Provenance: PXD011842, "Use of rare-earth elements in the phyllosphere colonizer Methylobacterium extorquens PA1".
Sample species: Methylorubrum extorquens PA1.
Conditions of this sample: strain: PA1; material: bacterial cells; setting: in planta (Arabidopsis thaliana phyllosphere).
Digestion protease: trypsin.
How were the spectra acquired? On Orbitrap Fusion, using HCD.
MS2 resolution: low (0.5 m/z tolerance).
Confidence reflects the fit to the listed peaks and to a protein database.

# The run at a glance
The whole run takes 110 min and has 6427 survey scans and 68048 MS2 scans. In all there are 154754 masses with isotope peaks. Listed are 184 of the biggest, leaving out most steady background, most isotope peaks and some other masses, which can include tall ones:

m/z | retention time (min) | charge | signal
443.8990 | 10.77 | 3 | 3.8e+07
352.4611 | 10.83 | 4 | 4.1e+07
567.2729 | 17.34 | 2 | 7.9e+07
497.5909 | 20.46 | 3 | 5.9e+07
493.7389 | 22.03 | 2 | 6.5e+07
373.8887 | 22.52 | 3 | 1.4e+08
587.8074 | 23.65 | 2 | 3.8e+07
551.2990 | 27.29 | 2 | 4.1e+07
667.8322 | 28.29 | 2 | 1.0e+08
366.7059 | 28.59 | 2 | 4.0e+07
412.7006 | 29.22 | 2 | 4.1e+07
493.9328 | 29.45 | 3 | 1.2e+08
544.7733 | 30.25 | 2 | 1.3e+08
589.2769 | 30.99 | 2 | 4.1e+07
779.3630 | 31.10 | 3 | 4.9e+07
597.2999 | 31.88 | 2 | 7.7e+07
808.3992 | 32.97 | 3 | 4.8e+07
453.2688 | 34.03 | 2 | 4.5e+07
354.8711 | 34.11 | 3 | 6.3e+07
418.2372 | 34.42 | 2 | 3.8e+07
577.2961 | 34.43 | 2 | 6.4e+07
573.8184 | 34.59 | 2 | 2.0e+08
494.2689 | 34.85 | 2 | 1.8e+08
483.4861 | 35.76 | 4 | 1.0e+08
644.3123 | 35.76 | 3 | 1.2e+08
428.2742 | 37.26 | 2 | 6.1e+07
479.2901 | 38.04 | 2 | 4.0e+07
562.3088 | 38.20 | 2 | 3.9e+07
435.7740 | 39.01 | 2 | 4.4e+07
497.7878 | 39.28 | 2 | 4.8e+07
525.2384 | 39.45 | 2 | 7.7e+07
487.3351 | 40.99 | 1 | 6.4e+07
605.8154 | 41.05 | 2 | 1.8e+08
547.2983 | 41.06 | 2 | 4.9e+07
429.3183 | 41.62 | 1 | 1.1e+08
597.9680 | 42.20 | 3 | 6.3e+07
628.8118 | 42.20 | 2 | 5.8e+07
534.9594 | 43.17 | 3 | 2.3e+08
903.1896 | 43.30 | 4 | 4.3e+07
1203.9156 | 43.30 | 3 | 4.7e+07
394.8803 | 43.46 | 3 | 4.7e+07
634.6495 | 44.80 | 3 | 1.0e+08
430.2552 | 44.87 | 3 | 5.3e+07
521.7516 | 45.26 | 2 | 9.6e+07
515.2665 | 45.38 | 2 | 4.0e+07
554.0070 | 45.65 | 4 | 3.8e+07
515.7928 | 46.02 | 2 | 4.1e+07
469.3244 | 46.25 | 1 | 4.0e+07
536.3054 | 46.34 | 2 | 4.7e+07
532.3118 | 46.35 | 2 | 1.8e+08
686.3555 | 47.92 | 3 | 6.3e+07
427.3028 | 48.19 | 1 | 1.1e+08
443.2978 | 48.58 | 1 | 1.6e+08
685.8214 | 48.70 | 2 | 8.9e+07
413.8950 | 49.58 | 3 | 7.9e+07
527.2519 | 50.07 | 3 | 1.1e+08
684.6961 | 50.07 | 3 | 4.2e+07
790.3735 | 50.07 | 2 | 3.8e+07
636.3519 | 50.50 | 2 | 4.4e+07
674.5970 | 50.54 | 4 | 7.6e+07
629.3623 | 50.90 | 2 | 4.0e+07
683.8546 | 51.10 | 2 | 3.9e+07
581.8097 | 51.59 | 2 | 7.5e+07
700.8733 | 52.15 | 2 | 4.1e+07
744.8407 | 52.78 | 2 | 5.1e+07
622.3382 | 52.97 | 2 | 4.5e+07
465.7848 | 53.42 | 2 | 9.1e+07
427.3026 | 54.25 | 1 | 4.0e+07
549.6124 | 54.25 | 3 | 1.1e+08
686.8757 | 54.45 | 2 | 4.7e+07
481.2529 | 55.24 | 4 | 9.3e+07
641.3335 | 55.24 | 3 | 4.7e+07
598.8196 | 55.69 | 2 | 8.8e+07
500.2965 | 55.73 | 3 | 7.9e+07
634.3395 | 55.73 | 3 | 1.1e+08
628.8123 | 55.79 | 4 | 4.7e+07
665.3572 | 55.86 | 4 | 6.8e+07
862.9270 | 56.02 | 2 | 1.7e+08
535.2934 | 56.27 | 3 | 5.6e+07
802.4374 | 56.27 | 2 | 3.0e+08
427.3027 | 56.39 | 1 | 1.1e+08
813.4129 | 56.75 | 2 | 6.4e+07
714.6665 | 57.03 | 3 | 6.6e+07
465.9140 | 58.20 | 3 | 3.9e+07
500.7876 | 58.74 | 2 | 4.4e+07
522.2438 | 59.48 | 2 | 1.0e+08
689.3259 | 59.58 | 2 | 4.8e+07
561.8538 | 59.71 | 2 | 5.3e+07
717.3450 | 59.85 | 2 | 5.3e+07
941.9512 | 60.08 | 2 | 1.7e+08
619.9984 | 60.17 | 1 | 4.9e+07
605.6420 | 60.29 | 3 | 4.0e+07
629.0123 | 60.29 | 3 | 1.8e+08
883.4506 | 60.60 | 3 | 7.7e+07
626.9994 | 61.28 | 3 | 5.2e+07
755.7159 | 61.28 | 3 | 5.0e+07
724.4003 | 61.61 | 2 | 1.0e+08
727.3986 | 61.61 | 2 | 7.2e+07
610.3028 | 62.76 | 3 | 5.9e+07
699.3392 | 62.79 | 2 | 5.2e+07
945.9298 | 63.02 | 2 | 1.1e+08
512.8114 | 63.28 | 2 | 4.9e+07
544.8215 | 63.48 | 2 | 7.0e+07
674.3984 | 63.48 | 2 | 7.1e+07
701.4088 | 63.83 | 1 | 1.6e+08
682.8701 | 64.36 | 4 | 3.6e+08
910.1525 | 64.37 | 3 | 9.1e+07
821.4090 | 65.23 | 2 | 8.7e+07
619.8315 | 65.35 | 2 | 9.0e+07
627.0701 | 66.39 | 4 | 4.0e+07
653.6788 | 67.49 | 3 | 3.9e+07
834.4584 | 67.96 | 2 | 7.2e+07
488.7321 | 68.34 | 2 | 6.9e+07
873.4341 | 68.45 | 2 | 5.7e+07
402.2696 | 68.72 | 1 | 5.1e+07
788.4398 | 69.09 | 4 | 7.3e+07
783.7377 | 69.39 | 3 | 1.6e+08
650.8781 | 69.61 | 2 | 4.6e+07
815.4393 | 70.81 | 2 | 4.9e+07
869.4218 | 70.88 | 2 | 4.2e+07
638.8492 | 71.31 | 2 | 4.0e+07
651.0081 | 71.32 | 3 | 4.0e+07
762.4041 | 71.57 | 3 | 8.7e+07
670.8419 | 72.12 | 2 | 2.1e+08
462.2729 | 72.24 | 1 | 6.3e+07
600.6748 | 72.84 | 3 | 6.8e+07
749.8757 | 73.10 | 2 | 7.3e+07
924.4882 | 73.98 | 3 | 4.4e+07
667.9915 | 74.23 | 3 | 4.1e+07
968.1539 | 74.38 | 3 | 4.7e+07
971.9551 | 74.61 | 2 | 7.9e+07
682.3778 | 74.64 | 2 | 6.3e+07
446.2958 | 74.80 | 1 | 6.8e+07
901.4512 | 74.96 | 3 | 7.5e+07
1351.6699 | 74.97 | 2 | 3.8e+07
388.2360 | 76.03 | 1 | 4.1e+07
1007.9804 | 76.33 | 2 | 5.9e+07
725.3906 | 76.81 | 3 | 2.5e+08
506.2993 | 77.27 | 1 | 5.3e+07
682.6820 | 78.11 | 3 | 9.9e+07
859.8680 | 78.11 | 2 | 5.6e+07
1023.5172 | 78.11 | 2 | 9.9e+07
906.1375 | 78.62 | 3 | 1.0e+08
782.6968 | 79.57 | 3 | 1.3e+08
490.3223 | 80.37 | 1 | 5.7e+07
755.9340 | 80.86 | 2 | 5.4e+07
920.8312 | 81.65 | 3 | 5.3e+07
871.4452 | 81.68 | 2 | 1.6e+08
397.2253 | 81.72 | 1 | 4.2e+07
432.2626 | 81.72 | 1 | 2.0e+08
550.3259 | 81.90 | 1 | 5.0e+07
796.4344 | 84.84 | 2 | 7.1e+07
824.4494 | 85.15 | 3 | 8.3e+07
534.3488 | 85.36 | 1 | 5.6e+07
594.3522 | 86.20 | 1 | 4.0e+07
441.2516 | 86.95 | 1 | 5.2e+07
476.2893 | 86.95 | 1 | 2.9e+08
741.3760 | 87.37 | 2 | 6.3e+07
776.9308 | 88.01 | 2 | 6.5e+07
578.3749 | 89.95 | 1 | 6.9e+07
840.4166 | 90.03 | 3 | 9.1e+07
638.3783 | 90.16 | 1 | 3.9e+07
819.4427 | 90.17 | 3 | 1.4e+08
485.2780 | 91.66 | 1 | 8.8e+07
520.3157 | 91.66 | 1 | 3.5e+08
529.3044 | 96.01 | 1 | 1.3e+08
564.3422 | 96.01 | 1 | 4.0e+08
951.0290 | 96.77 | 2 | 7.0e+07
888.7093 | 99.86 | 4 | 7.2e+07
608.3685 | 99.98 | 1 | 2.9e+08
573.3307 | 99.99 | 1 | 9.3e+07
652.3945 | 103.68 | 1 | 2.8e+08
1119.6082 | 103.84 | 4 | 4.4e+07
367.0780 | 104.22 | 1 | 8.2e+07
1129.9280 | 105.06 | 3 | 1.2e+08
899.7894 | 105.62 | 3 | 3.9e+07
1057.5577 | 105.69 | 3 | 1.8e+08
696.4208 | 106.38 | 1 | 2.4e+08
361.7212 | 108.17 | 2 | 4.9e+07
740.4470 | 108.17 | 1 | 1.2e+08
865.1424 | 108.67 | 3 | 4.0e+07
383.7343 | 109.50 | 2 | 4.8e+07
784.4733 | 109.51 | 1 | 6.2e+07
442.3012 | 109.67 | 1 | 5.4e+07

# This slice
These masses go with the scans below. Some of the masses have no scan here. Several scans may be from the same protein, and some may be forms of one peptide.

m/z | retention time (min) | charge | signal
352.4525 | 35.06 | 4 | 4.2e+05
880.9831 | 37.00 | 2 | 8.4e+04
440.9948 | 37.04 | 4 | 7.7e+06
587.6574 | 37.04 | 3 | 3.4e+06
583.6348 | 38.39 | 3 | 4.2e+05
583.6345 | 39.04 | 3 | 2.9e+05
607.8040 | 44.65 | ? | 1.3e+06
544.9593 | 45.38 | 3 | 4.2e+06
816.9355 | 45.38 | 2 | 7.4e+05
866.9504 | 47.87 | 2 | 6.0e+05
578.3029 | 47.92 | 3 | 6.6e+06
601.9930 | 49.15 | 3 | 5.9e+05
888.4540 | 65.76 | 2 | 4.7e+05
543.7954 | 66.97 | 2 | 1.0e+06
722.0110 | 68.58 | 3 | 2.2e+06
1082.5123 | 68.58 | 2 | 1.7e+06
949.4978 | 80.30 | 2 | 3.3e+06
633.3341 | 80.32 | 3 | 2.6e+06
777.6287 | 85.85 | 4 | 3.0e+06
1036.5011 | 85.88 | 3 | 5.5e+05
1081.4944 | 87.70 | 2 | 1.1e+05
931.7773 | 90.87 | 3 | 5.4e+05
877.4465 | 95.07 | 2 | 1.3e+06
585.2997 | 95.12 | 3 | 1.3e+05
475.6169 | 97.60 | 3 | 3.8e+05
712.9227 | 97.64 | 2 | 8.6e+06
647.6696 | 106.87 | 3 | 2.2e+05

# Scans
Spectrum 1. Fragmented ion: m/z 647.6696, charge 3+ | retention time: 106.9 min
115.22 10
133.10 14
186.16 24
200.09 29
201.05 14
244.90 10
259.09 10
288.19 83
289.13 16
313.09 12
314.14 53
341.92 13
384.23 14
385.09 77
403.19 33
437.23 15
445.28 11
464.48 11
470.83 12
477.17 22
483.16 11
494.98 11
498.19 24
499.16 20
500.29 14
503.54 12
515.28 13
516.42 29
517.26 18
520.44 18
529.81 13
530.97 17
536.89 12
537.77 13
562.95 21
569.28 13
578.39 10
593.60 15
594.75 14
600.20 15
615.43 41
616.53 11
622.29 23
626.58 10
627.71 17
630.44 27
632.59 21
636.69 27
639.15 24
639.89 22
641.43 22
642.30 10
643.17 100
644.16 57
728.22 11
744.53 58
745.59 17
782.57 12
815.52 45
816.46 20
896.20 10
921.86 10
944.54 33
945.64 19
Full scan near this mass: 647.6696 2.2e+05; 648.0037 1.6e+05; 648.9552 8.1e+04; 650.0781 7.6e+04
Fragment ions:
- y2, 288.19
- b4, 385.09
- y6, 744.53
- b3, 314.14
- y7, 815.52
- y5, 615.43
- y3, 403.19
- y8, 944.54
- y4, 516.42
- b2, 186.16
- y11 2+, 622.29
- y7 M+1, 816.46
- y8 M+1, 945.64
- y6 M+1, 745.59
- b6, 569.28
- y5 M+1, 616.53
Peptide: [Carbamyl]-AAQALAEEGIEAEVIDLR (0.90)
Protein: Pyruvate dehydrogenase E1 component subunit beta (pdhB, A0A2N9AQK6, Methylorubrum extorquens)

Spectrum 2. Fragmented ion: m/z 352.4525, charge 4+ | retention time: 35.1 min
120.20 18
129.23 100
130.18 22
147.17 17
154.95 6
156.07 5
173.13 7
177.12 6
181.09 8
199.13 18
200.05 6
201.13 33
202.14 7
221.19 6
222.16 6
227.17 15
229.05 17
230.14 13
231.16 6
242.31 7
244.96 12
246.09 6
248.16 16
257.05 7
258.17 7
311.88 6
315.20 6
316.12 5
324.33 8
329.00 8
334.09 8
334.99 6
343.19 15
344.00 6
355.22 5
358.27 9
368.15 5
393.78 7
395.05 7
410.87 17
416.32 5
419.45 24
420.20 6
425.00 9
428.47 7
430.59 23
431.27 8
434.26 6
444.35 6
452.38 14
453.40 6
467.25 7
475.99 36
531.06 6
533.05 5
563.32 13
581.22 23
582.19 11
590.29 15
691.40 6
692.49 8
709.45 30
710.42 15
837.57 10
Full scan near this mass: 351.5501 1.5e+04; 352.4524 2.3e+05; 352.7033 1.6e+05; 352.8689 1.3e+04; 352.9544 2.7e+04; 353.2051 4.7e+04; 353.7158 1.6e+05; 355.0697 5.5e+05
Fragment ions:
- y1-H2O, 129.23
- y8 2+, 475.99
- a2, 201.13
- y6, 709.45
- y7 2+, 419.45
- y5 or y10-H2O 2+, 581.22
- immonium F, 120.20
- y1, 147.17
- y2, 248.16
- y6 M+1, 710.42
- y10 2+, 590.29
- y4, 452.38
- y5-H2O, 563.32
- y7, 837.57
- y6-H2O, 691.40
- y4 M+1, 453.40
- y4-H2O, 434.26
Peptide: VEDILKKEGFTK (0.99)
Protein: PepSY domain-containing protein (BK022_25465, A0A1S1P009, Methylorubrum extorquens)

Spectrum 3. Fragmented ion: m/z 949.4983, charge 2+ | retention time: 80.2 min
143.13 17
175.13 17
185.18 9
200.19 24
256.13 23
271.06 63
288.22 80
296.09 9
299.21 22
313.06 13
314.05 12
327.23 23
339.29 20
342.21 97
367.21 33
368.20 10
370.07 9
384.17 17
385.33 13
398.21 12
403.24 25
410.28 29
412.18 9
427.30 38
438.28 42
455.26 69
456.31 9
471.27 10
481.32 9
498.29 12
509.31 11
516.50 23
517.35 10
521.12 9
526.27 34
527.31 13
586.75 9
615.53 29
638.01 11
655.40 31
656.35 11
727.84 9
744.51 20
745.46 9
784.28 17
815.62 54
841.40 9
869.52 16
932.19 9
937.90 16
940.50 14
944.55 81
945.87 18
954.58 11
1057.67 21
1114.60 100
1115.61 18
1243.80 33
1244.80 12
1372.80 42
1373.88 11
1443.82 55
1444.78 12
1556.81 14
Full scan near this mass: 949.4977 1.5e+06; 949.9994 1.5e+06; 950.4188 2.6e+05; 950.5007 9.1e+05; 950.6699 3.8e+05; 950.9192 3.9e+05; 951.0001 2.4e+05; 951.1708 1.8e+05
Relative to scan 1, the neutral mass is about 43.00 Da lighter. The peaks in common include scan 1's y2, y3, y4, y5, y6, y7 and y8. Shifted by that mass: that scan's b2 to 143.13, b3 to 271.06, b4 to 342.21, b6 to 526.27.
Fragment ions:
- y10, 1114.60
- b4, 342.21
- y8, 944.55
- y2, 288.22
- b5, 455.26
- b3, 271.06
- y13, 1443.82
- y7, 815.62
- b5-NH3, 438.28
- y12, 1372.80
- a5, 427.30
- b6, 526.27
- y11, 1243.80
- b7, 655.40
- y5, 615.53
- y3, 403.24
- y4, 516.50
- y9, 1057.67
- y6, 744.51
- y10 M+1, 1115.61
- y1, 175.13
- b2, 143.13
- y16-H2O 2+, 869.52
- p-H2O 2+, 940.50
- y14, 1556.81
- b6 M+1, 527.31
- y11 M+1, 1244.80
- y13 M+1, 1444.78
- a6 or y4-H2O, 498.29
- b10, 954.58
- y12 M+1, 1373.88
- b7 M+1, 656.35
- b6-NH3, 509.31
- y4 M+1, 517.35
- b9, 841.40
- y6 M+1, 745.46
- b5 M+1, 456.31
Peptide: AAQALAEEGIEAEVIDLR (0.99)
Protein: Pyruvate dehydrogenase E1 component subunit beta (pdhB, A0A2N9AQK6, Methylorubrum extorquens)

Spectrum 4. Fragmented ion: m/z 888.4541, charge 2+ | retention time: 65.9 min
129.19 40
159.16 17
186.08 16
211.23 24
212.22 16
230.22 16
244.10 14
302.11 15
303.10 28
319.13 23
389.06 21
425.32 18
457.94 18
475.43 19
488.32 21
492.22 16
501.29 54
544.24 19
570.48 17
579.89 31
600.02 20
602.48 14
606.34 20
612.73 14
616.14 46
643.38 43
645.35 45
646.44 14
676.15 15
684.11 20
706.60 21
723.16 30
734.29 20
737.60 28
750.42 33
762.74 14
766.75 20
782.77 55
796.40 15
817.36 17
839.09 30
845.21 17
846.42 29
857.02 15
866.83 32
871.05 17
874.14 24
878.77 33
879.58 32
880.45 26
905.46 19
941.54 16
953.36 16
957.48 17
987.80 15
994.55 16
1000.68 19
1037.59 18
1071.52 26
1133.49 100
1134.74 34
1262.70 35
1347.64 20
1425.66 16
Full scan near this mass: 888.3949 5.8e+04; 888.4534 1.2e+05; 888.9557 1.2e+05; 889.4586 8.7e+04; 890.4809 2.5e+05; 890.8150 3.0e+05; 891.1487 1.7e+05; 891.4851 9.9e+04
Fragment ions:
- y10, 1133.49
- y6, 645.35
- b6, 643.38
- y1-H2O, 129.19
- y3, 389.06
- y12, 1347.64
- y8, 905.46
- b5, 544.24
- y15 2+, 817.36
- b2, 244.10
- y6 M+1, 646.44
Peptide: [Carbamyl]-VTGKDVPMPYAANLEK (0.75)
Protein: Pyruvate dehydrogenase E1 component subunit beta (pdhB, A0A2N9AQK6, Methylorubrum extorquens), if the peptide is right

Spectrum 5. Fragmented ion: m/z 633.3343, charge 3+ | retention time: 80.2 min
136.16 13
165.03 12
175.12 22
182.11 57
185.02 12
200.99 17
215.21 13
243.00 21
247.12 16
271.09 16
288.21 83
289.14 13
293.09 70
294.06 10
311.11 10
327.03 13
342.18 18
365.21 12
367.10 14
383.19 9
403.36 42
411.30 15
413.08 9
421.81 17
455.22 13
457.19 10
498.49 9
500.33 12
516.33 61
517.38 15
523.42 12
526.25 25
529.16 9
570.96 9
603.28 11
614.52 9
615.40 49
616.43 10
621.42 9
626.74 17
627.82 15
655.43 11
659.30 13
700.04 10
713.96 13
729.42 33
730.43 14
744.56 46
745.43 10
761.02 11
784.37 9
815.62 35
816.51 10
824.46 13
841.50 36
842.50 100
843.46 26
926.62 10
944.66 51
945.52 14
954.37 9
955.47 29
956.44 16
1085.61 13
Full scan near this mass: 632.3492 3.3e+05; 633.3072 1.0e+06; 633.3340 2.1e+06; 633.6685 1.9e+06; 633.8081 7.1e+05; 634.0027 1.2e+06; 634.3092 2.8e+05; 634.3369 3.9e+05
The same neutral mass as scan 3, at another charge and at about the same time. Recurring here: that scan's y1, y2, y3, y4, y5, y6, y7 and y8.
Fragment ions:
- y2, 288.21
- y4, 516.33
- y8, 944.66
- y5, 615.40
- y6, 744.56
- y3, 403.36
- b9, 841.50
- y7, 815.62
- b6, 526.25
- y1, 175.12
- b4, 342.18
- b3, 271.09
- y4 M+1, 517.38
- y8 M+1, 945.52
- b5, 455.22
- b7, 655.43
- y7 M+1, 816.51
- y6 M+1, 745.43
- y5 M+1, 616.43
- b10, 954.37
- b8, 784.37
Peptide: AAQALAEEGIEAEVIDLR (0.99)
Protein: Pyruvate dehydrogenase E1 component subunit beta (pdhB, A0A2N9AQK6, Methylorubrum extorquens)

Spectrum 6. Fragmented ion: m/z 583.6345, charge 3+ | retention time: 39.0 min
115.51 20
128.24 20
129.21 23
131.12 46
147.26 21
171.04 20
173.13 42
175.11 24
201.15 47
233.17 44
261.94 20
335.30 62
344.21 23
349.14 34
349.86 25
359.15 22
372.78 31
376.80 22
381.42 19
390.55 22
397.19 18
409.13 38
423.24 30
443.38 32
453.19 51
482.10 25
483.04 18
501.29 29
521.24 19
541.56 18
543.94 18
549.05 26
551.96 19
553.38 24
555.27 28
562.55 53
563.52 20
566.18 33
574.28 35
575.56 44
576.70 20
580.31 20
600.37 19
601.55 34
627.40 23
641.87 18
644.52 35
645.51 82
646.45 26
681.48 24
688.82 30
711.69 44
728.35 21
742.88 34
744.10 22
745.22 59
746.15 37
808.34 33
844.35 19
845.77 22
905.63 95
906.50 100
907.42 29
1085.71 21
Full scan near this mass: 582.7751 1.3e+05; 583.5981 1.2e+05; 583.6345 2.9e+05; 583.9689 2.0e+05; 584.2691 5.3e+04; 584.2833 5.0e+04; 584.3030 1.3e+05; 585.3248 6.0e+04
Fragment ions:
- y8, 905.63
- y6, 645.51
- y8 2+, 453.19
- b2, 201.15
- y10 2+, 575.56
- a2, 173.13
- y5, 574.28
- b7 2+, 349.14
- y7, 808.34
- b5, 501.29
- y6 M+1, 646.45
- y1-H2O, 129.21
- y6-H2O, 627.40
- b14-H2O 2+, 728.35
- y1, 147.26
- b8, 844.35
- b6, 600.37
- b10-H2O 2+, 543.94
Peptide: VTGKDVPM[Oxidation]PYAANLEK (0.99)
Protein: Pyruvate dehydrogenase E1 component subunit beta (pdhB, A0A2N9AQK6, Methylorubrum extorquens)

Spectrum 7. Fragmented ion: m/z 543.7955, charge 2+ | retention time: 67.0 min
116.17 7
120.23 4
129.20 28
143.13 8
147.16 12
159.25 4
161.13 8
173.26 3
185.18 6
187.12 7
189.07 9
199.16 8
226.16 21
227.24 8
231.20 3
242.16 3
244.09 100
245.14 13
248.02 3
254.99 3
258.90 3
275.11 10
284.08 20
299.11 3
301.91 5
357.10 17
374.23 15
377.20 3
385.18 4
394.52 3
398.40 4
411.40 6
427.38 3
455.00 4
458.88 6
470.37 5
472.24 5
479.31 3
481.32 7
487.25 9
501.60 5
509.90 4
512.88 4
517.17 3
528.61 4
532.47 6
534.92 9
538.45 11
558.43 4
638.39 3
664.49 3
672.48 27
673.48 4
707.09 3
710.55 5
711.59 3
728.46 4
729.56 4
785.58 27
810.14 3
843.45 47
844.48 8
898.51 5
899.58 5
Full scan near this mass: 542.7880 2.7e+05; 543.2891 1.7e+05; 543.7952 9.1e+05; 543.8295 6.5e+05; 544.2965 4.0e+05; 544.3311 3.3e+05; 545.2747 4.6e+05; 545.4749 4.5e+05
Fragment ions:
- y2, 244.09
- b7, 843.45
- y1-H2O, 129.20
- y2-H2O, 226.16
- b3-NH3, 357.10
- b3, 374.23
- y1, 147.16
- b4, 487.25
- p-H2O 2+, 534.92
- b7 M+1, 844.48
- y4, 472.24
- b6, 728.46
- immonium F, 120.23
- a2, 231.20
- b2-NH3, 242.16
Peptide: [Gln->pyro-Glu]-QFDLKLDPK (0.99)
Protein: PepSY domain-containing protein (BK022_25465, A0A1S1P009, Methylorubrum extorquens)

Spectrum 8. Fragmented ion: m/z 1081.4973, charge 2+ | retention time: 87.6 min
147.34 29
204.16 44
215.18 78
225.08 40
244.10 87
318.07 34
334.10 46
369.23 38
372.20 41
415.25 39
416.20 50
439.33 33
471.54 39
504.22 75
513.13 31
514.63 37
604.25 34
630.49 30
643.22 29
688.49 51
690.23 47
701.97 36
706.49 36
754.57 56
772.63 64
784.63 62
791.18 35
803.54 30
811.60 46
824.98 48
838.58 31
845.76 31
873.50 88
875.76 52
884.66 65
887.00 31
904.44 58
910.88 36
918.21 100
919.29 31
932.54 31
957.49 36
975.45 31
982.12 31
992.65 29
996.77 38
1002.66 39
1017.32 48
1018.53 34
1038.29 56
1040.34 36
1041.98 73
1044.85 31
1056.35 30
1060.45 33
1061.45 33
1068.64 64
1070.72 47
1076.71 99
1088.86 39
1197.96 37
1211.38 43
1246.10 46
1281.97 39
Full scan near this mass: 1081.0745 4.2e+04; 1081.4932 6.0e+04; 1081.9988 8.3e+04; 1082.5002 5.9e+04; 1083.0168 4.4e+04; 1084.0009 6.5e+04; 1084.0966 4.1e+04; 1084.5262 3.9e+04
Fragment ions:
- y9, 918.21
- a2, 215.18
- y5, 504.22
- y7, 688.49
- y10 or y19 2+, 1017.32
- y2, 204.16
- b3, 372.20
- b2-H2O, 225.08
- y3, 318.07
- y9 M+1, 919.29
- y12 2+, 630.49
- y8, 803.54
- y1, 147.34
Peptide: EIELDDGMIEVDDAIDANGK (0.99)
Protein: PepSY domain-containing protein (BK022_25465, A0A1S1P009, Methylorubrum extorquens)

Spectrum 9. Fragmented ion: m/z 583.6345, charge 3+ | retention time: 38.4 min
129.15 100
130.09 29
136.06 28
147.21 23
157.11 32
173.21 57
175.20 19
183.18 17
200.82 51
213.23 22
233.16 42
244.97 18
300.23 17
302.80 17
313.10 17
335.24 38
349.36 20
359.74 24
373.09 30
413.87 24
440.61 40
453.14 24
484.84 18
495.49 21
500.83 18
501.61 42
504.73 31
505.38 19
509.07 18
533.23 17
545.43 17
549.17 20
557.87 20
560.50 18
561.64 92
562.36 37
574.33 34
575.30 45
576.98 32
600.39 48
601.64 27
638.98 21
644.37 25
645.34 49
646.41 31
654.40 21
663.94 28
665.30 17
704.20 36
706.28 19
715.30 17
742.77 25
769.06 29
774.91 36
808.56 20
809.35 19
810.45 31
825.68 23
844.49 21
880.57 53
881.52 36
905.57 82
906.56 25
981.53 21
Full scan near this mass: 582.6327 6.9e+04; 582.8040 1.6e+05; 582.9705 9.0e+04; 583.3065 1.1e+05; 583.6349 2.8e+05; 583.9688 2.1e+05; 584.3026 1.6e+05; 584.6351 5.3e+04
Same precursor as scan 6. Shared peaks include scan 6's b8, y1, y5, y6, y7, y8, y8 2+ and y10 2+.
Fragment ions:
- y1-H2O, 129.15
- y8, 905.57
- a2, 173.21
- y6, 645.34
- b6, 600.39
- y10 2+, 575.30
- y14 2+, 774.91
- y5, 574.33
- immonium Y, 136.06
- y8 M+1, 906.56
- y8 2+, 453.14
- b8-H2O 2+, 413.87
- y15 2+, 825.68
- y1, 147.21
- b8, 844.49
- b7 2+, 349.36
- y7, 808.56
- b2-H2O, 183.18
Peptide: VTGKDVPM[Oxidation]PYAANLEK (0.98)
Protein: Pyruvate dehydrogenase E1 component subunit beta (pdhB, A0A2N9AQK6, Methylorubrum extorquens)

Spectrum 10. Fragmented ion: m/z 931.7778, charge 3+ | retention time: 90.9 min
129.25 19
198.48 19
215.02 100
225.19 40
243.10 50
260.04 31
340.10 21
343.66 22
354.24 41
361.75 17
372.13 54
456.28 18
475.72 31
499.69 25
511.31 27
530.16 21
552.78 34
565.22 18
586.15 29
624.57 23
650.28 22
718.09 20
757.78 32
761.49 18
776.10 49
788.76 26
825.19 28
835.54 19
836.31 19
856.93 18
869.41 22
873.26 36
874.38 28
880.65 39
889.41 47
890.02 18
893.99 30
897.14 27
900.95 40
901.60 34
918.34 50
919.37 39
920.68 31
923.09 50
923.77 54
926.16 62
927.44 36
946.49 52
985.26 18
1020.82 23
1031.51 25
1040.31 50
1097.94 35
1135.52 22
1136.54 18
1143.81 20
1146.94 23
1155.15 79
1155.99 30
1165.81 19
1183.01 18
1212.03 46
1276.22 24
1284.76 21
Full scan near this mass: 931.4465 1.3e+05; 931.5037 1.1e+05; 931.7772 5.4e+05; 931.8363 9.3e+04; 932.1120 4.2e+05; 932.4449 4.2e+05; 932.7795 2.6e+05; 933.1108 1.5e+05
Relative to scan 8, this peptide measures about 631.33 Da heavier. The peaks in common include that scan's b3. Shifted by that mass: scan 8's y2 to 835.54 (y7 here), y5 to 1135.52 (y10 here).
Fragment ions:
- a2, 215.02
- y21 2+, 1155.15
- p-H2O 3+, 926.16
- b3, 372.13
- b2, 243.10
- y19 2+, 1040.31
- b17 2+, 923.09
- y16 2+, 889.41
- y22 2+, 1212.03
- y20 2+, 1097.94
- y2, 260.04
- y15 2+, 825.19
- y23 2+, 1276.22
- y10, 1135.52
- y5, 650.28
- y13 2+, 718.09
- y7, 835.54
- y6-NH3, 761.49
Peptide: EIELDDGMIEVDDAIDANGKQFDLK (0.99)
Protein: PepSY domain-containing protein (BK022_25465, A0A1S1P009, Methylorubrum extorquens)

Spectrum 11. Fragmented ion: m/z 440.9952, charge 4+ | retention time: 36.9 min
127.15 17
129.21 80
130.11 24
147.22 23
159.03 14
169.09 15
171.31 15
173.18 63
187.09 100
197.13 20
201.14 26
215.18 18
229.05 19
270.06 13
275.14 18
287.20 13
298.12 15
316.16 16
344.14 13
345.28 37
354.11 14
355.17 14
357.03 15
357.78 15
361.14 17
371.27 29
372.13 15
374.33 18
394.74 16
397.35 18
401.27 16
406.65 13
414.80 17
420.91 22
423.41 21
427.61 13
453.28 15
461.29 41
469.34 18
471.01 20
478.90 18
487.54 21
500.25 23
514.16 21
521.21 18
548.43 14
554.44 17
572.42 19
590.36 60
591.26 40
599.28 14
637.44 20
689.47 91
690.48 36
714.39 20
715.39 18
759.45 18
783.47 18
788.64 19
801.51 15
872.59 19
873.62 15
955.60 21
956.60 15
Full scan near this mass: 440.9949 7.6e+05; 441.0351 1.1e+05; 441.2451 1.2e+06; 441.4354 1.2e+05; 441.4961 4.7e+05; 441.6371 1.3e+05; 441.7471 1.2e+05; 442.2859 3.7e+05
Fragment ions:
- a2, 187.09
- y6, 689.47
- y1-H2O, 129.21
- y5, 590.36
- y4, 461.29
- y6 2+, 345.28
- y6 M+1, 690.48
- b3, 371.27
- y1, 147.22
- b9 2+, 487.54
- b2-H2O, 197.13
- b6, 714.39
- y7, 788.64
- y5-H2O, 572.42
- y2, 275.14
- y3, 374.33
- b2, 215.18
- y7 2+, 394.74
- b7 2+, 401.27
- b7, 801.51
- b5, 599.28
Peptide: TIRPMDSATVVESVKK (0.99)
Protein: Pyruvate dehydrogenase E1 component subunit beta (pdhB, A0A2N9AQK6, Methylorubrum extorquens)

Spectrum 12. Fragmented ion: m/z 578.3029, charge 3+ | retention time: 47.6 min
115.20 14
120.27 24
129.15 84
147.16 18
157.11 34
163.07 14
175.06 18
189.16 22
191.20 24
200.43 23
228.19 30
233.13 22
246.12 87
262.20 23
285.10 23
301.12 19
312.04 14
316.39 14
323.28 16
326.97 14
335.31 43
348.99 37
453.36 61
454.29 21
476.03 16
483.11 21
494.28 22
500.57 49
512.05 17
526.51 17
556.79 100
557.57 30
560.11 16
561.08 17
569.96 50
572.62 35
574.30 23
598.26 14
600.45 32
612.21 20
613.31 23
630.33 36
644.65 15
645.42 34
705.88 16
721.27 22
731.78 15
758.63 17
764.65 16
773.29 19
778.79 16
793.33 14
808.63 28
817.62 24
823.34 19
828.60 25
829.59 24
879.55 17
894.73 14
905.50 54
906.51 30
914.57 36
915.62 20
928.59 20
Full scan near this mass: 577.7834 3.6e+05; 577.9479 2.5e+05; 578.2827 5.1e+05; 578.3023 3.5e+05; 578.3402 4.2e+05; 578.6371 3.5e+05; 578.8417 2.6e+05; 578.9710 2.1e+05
Compared with scan 6, the neutral mass is about 15.99 Da lighter. The peaks in common include that scan's b6, y1, y5, y6, y8 and y8 2+. Moved by the same mass: scan 6's b8 to 828.60.
Fragment ions:
- y1-H2O, 129.15
- y8 2+, 453.36
- y8, 905.50
- p-H2O 3+, 572.62
- y6, 645.42
- b6, 600.45
- y8 M+1, 906.51
- y7 or y15-H2O 2+, 808.63
- b8, 828.60
- y15 2+, 817.62
- y5, 574.30
- y1, 147.16
Peptide: VTGKDVPMPYAANLEK (0.98)
Protein: Pyruvate dehydrogenase E1 component subunit beta (pdhB, A0A2N9AQK6, Methylorubrum extorquens)

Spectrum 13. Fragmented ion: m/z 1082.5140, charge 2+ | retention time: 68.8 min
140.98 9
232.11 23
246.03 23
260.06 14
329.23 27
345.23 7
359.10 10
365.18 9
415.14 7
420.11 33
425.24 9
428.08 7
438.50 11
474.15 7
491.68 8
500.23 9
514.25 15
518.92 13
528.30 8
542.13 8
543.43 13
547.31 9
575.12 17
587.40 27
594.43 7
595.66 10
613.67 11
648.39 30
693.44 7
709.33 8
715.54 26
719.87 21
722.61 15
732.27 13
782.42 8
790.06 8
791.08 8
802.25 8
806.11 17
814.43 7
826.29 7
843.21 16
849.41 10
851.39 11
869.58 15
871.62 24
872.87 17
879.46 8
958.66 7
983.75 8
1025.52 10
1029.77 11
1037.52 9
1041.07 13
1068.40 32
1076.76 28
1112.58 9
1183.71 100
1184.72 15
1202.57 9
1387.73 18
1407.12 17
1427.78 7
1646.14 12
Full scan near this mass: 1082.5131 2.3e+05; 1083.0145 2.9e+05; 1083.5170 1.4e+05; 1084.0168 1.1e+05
Fragment ions:
- y12, 1183.71
- b3, 420.11
- b5, 648.39
- y5, 587.40
- y7, 715.54
- y9, 871.62
- a2, 232.11
- y2, 246.03
- y14, 1387.73
- y12 M+1, 1184.72
- b2, 260.06
- y10, 958.66
- y3, 345.23
- y8, 814.43
Peptide: C[Carbamidomethyl]VC[Carbamidomethyl]VEEGFPQSGVGAEIVAR (0.99)
Protein: Pyruvate dehydrogenase E1 component subunit beta (pdhB, A0A2N9AQK6, Methylorubrum extorquens)

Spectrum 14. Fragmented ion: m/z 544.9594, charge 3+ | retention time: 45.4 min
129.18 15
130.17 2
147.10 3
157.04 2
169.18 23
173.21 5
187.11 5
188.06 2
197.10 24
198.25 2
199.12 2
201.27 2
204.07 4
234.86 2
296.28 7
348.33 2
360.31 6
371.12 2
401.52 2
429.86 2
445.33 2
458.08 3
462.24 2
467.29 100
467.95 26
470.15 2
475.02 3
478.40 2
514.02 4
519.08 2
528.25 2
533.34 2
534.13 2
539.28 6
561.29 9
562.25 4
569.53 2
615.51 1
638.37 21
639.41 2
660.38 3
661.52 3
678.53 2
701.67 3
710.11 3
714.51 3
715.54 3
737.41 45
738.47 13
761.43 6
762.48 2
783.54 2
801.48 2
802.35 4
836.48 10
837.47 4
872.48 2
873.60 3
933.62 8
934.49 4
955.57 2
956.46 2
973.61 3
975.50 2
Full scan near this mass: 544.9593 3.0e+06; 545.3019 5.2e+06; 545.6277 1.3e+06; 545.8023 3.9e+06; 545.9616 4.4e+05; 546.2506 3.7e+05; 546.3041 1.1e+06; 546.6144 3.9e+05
Against scan 11, the neutral mass is about 128.10 Da lighter. Shared peaks include that scan's b6, b7 and y1. Shifted by that mass: that scan's y6 to 561.29 (y5 here), y7 to 660.38 (y6 here).
Fragment ions:
- b2-H2O, 197.10
- y1-H2O, 129.18
- y5, 561.29
- y7, 761.43
- a2, 187.11
- y5 M+1, 562.25
- y13 2+, 710.11
- y6, 660.38
- y1, 147.10
- b6, 714.51
- b9, 973.61
- b8, 872.48
- b7, 801.48
- y7 M+1, 762.48
Peptide: TIRPMDSATVVESVK (0.99)
Protein: Pyruvate dehydrogenase E1 component subunit beta (pdhB, A0A2N9AQK6, Methylorubrum extorquens)

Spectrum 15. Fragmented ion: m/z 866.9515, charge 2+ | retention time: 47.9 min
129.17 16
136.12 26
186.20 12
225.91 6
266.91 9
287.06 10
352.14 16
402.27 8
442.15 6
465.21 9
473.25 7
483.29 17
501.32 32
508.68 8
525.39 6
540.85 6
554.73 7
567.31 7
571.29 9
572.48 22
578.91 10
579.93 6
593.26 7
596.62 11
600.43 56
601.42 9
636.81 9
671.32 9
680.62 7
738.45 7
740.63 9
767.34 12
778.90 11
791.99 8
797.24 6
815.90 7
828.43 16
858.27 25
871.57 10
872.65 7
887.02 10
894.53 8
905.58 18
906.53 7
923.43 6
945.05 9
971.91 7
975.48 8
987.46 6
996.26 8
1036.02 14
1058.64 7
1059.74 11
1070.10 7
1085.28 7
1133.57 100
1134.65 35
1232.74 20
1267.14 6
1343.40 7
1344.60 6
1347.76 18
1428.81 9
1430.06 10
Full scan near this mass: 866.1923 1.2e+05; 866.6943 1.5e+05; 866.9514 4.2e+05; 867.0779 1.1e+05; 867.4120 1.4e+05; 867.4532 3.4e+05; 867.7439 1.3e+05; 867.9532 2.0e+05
The same neutral mass as scan 12, at another charge and at about the same time. Recurring here: that scan's b6, b8 and y8.
Fragment ions:
- y10, 1133.57
- b6, 600.43
- y10 M+1, 1134.65
- b5, 501.32
- immonium Y, 136.12
- p-H2O 2+, 858.27
- a6, 572.48
- y11, 1232.74
- y8, 905.58
- y12, 1347.76
- b5-H2O, 483.29
- y1-H2O, 129.17
- b8, 828.43
- b6 M+1, 601.42
- y13 2+, 738.45
- y10 2+, 567.31
- a5, 473.25
- y8 M+1, 906.53
Peptide: VTGKDVPMPYAANLEK (0.99)
Protein: Pyruvate dehydrogenase E1 component subunit beta (pdhB, A0A2N9AQK6, Methylorubrum extorquens)

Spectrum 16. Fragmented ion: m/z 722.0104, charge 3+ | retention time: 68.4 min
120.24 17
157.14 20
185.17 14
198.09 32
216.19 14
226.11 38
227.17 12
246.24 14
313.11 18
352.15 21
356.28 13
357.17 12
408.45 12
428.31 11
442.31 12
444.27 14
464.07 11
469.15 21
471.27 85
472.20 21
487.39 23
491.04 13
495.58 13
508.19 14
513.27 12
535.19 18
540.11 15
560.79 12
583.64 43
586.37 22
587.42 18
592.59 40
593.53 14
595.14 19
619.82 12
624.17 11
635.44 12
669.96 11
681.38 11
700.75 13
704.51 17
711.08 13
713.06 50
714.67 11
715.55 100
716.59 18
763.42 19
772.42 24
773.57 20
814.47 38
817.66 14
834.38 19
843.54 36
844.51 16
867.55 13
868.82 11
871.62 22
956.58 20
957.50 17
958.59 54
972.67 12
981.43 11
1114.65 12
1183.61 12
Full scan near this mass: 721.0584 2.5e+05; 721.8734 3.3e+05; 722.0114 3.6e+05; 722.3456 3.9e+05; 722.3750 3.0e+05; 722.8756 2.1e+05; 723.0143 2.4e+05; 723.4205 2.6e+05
The same neutral mass as scan 13, in a different charge state and at about the same time. Shared peaks include scan 13's y2, y5, y7, y8, y9, y10 and y12.
Fragment ions:
- y7, 715.55
- y10, 958.59
- y12 2+, 592.59
- y8, 814.47
- y9, 871.62
- y1-H2O, 157.14
- b7, 834.38
- y5, 587.42
- y7 M+1, 716.59
- immonium F, 120.24
- y2, 246.24
- y12, 1183.61
- b8, 981.43
Peptide: C[Carbamidomethyl]VC[Carbamidomethyl]VEEGFPQSGVGAEIVAR (0.90)
Protein: Pyruvate dehydrogenase E1 component subunit beta (pdhB, A0A2N9AQK6, Methylorubrum extorquens)

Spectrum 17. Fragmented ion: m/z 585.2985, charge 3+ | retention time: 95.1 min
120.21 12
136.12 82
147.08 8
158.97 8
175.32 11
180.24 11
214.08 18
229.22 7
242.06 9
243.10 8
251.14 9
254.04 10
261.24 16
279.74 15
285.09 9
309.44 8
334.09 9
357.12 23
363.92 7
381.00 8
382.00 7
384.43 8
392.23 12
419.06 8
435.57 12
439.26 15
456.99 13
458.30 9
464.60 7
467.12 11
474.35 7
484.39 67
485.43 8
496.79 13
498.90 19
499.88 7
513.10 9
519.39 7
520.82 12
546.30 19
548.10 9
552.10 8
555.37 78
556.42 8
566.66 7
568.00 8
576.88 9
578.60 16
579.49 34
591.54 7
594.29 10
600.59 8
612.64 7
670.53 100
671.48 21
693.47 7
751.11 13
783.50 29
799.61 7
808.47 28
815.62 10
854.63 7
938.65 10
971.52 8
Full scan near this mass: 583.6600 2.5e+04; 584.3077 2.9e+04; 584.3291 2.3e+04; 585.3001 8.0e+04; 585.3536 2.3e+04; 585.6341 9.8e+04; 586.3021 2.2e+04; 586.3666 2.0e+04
Fragment ions:
- y6, 670.53
- immonium Y, 136.12
- y5, 555.37
- y4, 484.39
- p-H2O 3+, 579.49
- y7, 783.50
- b7, 808.47
- y6 M+1, 671.48
- b5, 546.30
- b2, 261.24
- immonium F, 120.21
- y7 2+, 392.23
- y1, 175.32
- b8, 971.52
- y5 M+1, 556.42
- y4 M+1, 485.43
- b10 2+, 600.59
- b10-H2O 2+, 591.54
- b6, 693.47
Peptide: LM[Oxidation]VDAFDYLDAPVLR (0.99)
Protein: Pyruvate dehydrogenase E1 component subunit beta (pdhB, A0A2N9AQK6, Methylorubrum extorquens)

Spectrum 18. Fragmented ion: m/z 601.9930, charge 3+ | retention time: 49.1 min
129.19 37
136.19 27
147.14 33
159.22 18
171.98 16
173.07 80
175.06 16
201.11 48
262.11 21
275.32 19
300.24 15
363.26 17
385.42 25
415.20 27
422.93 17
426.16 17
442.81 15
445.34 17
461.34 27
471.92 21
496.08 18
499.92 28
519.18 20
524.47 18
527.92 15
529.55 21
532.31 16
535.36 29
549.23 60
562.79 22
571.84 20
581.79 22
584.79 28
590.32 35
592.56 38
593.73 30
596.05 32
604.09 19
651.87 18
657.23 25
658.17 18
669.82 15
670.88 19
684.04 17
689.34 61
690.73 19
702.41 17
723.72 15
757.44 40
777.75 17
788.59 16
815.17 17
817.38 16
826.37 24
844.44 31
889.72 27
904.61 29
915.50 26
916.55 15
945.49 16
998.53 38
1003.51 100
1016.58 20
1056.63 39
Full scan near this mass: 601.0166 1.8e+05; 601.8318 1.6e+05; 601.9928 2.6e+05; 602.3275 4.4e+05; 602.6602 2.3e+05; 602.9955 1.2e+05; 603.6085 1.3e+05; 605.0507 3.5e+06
Fragment ions: -
Peptide: unidentified

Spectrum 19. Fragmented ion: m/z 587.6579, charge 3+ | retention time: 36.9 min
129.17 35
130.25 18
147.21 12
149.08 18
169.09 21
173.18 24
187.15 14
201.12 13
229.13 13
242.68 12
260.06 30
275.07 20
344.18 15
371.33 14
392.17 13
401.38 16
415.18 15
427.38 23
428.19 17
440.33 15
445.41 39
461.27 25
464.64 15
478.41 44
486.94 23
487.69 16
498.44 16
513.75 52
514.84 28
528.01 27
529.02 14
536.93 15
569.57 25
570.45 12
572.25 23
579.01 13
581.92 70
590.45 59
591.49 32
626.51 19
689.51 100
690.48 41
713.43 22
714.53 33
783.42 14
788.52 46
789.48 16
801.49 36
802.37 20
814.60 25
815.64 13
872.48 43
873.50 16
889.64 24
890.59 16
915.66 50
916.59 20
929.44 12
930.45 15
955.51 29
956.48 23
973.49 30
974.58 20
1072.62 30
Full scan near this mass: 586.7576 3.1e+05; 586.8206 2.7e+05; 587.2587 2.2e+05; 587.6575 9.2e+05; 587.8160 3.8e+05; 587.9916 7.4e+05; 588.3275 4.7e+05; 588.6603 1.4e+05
The same neutral mass as scan 11, in a different charge state and at about the same time. Recurring here: scan 11's b6, b7, b7 2+, y1, y4, y5, y6 and y7.
Fragment ions:
- y6, 689.51
- y5, 590.45
- y7, 788.52
- b9-H2O 2+, 478.41
- b8, 872.48
- y6 M+1, 690.48
- y8 2+, 445.41
- b7, 801.49
- y1-H2O, 129.17
- b6, 714.53
- b9, 973.49
- b10, 1072.62
- b9-H2O, 955.51
- b10-H2O 2+, 528.01
- y4, 461.27
- y8, 889.64
- b9 M+1, 974.58
- b7 M+1, 802.37
- b8 M+1, 873.50
- y8 M+1, 890.59
- y7 M+1, 789.48
- b7 2+, 401.38
- a4, 440.33
- y13 3+, 464.64
- b10 2+, 536.93
- b7-H2O, 783.42
- a2, 187.15
- b3, 371.33
- y1, 147.21
Peptide: TIRPMDSATVVESVKK (0.99)
Protein: Pyruvate dehydrogenase E1 component subunit beta (pdhB, A0A2N9AQK6, Methylorubrum extorquens)

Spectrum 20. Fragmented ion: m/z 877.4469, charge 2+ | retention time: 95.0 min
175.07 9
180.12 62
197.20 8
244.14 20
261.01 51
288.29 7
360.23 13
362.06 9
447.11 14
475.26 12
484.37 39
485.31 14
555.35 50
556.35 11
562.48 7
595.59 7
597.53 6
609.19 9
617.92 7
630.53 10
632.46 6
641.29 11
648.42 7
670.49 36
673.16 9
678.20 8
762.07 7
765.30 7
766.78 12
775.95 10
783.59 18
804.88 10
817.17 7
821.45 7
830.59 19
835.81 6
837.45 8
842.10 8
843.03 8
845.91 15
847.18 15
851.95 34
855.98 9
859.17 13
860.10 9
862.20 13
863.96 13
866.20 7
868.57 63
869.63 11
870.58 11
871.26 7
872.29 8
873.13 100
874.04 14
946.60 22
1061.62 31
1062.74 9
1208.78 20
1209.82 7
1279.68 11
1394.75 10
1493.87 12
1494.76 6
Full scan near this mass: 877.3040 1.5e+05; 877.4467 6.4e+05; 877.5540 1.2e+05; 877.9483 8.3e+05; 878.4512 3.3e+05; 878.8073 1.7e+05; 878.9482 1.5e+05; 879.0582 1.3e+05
Same neutral mass as scan 17, at another charge and at about the same time. Shared peaks include scan 17's b2, y1, y4, y5, y6 and y7.
Fragment ions:
- p-H2O 2+, 868.57
- b2, 261.01
- y5, 555.35
- y4, 484.37
- y6, 670.49
- y9, 1061.62
- y8, 946.60
- y10, 1208.78
- y7, 783.59
- y4 M+1, 485.31
- b3, 360.23
- y13, 1493.87
- b4, 475.26
- y5 M+1, 556.35
- y11, 1279.68
- y12, 1394.75
- y1, 175.07
- y9 M+1, 1062.74
- y2, 288.29
- y10 M+1, 1209.82
- y13 M+1, 1494.76
Peptide: LM[Oxidation]VDAFDYLDAPVLR (0.99)
Protein: Pyruvate dehydrogenase E1 component subunit beta (pdhB, A0A2N9AQK6, Methylorubrum extorquens)

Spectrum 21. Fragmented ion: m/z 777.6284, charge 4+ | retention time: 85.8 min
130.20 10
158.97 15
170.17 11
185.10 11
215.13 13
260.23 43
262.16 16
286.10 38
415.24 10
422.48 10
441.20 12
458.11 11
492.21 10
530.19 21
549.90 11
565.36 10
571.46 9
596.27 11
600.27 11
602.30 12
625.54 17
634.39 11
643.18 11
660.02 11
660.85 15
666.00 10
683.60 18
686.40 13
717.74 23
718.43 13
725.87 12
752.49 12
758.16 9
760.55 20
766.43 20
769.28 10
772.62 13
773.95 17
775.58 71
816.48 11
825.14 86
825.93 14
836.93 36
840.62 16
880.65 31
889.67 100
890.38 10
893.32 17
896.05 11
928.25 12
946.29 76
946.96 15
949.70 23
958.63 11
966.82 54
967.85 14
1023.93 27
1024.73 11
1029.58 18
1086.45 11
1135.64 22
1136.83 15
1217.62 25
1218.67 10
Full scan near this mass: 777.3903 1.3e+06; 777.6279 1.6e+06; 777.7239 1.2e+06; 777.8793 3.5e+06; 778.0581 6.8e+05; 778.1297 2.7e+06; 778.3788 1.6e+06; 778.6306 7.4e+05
Relative to scan 10, the neutral mass is about 314.17 Da heavier. Shared peaks include scan 10's y2, y10, y15 2+ and y16 2+. Shifted by that mass: that scan's b3 to 686.40 (b5 here).
Fragment ions:
- y16 2+, 889.67
- y15 2+, 825.14
- y17 2+, 946.29
- y14 2+, 775.58
- y2, 260.23
- b14 2+, 836.93
- y16-H2O 2+, 880.65
- b10, 1217.62
- y8, 949.70
- y10, 1135.64
- b8, 1029.58
- y10 M+1, 1136.83
- b5, 686.40
- b9, 1086.45
- b10 M+1, 1218.67
- b11 2+, 666.00
Peptide: WKEIELDDGMIEVDDAIDANGKQFDLK (0.99)
Protein: PepSY domain-containing protein (BK022_25465, A0A1S1P009, Methylorubrum extorquens)

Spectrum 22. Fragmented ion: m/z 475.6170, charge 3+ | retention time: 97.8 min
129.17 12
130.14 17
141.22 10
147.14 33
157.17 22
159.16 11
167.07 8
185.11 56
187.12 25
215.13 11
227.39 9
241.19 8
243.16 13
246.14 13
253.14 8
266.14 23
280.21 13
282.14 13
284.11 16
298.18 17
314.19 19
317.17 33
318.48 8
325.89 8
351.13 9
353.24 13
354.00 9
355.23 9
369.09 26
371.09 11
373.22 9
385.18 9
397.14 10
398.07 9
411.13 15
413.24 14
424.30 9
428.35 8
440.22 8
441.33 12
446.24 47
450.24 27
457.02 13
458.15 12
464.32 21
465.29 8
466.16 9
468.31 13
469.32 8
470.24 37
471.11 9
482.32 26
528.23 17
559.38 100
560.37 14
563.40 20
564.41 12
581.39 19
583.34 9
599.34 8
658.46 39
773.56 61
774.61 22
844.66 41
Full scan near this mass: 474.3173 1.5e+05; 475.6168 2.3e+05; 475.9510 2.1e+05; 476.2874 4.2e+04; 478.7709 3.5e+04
Fragment ions:
- y5, 559.38
- y7, 773.56
- b2, 185.11
- y4, 446.24
- y8, 844.66
- y6, 658.46
- y1, 147.14
- y3, 317.17
- b5, 482.32
- a2, 157.17
- y7 M+1, 774.61
- b5-H2O, 464.32
- b6-H2O, 563.40
- b6, 581.39
- b3, 298.18
- y1-NH3, 130.14
- y5 M+1, 560.37
- y2, 246.14
- b3-H2O or y5 2+, 280.21
- y1-H2O, 129.17
- y3 2+, 159.16
- y4-H2O, 428.35
- b5-H2O M+1, 465.29
Peptide: LALPSVADVIEAVK (0.99)
Protein: Pyruvate dehydrogenase E1 component subunit beta (pdhB, A0A2N9AQK6, Methylorubrum extorquens)

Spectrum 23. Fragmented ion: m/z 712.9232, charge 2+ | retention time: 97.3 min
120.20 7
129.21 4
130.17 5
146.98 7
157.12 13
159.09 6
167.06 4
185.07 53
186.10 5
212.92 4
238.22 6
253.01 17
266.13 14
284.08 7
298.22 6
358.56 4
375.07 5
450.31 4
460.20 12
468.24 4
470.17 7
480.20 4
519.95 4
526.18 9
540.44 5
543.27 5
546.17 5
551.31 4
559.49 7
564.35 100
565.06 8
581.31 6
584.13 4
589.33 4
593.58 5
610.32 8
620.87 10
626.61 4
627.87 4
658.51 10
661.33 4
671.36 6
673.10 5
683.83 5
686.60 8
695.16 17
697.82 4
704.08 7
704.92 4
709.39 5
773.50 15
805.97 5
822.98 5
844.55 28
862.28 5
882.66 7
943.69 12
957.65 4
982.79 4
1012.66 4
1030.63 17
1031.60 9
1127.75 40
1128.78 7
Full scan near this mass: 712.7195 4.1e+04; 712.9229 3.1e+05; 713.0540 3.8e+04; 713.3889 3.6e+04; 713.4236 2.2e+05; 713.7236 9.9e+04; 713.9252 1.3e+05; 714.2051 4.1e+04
The same neutral mass as scan 22, in a different charge state. Shared peaks include scan 22's b2, b3, y5, y6, y7 and y8.
Fragment ions:
- y11 2+, 564.35
- b2, 185.07
- y11, 1127.75
- y8, 844.55
- y10, 1030.63
- y7, 773.50
- a2, 157.12
- y9, 943.69
- y12 2+, 620.87
- y6, 658.51
- y10 M+1, 1031.60
- y5, 559.49
- y11 M+1, 1128.78
- p-H2O 2+, 704.08
- b3, 298.22
- y1-NH3, 130.17
- y1-H2O, 129.21
- y10-H2O, 1012.66
Peptide: LALPSVADVIEAVK (0.99)
Protein: Pyruvate dehydrogenase E1 component subunit beta (pdhB, A0A2N9AQK6, Methylorubrum extorquens)

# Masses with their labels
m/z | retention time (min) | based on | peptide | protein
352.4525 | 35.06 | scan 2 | VEDILKKEGFTK | PepSY domain-containing protein (A0A1S1P009)
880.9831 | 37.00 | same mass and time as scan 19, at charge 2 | TIRPMDSATVVESVKK | pdhB
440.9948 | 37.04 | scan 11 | TIRPMDSATVVESVKK | pdhB
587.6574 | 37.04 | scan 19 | TIRPMDSATVVESVKK | pdhB
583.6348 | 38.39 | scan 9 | VTGKDVPM[Oxidation]PYAANLEK | pdhB
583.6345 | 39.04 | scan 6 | VTGKDVPM[Oxidation]PYAANLEK | pdhB
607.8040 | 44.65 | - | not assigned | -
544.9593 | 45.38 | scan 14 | TIRPMDSATVVESVK | pdhB
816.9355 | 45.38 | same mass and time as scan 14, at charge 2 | TIRPMDSATVVESVK | pdhB
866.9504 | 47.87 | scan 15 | VTGKDVPMPYAANLEK | pdhB
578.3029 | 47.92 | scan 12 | VTGKDVPMPYAANLEK | pdhB
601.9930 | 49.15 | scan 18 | not assigned | -
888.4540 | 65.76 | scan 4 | [Carbamyl]-VTGKDVPMPYAANLEK (uncertain) | pdhB, if the peptide is right
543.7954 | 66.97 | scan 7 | [Gln->pyro-Glu]-QFDLKLDPK | PepSY domain-containing protein (A0A1S1P009)
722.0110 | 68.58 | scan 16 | C[Carbamidomethyl]VC[Carbamidomethyl]VEEGFPQSGVGAEIVAR | pdhB
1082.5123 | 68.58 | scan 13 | C[Carbamidomethyl]VC[Carbamidomethyl]VEEGFPQSGVGAEIVAR | pdhB
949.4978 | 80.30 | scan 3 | AAQALAEEGIEAEVIDLR | pdhB
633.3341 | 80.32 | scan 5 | AAQALAEEGIEAEVIDLR | pdhB
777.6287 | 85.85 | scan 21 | WKEIELDDGMIEVDDAIDANGKQFDLK | PepSY domain-containing protein (A0A1S1P009)
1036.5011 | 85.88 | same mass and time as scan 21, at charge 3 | WKEIELDDGMIEVDDAIDANGKQFDLK | PepSY domain-containing protein (A0A1S1P009)
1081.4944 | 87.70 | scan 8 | EIELDDGMIEVDDAIDANGK | PepSY domain-containing protein (A0A1S1P009)
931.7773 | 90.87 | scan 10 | EIELDDGMIEVDDAIDANGKQFDLK | PepSY domain-containing protein (A0A1S1P009)
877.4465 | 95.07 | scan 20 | LM[Oxidation]VDAFDYLDAPVLR | pdhB
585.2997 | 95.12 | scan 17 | LM[Oxidation]VDAFDYLDAPVLR | pdhB
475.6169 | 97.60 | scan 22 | LALPSVADVIEAVK | pdhB
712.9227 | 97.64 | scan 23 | LALPSVADVIEAVK | pdhB
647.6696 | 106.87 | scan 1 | [Carbamyl]-AAQALAEEGIEAEVIDLR | pdhB

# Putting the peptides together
- Scans 1, 3, 5, 6, 9, 11, 12, 13, 14, 15, 16, 17, 19, 20, 22 and 23: 7 peptides of Pyruvate dehydrogenase E1 component subunit beta (pdhB, A0A2N9AQK6, Methylorubrum extorquens). These scans cover residues 376-409 and 413-477 of its 482 residues. Scan 4 may belong here too.
- Scans 2, 7, 8, 10 and 21: 5 peptides of PepSY domain-containing protein (BK022_25465, A0A1S1P009, Methylorubrum extorquens). These scans cover residues 34-76 of its 86 residues.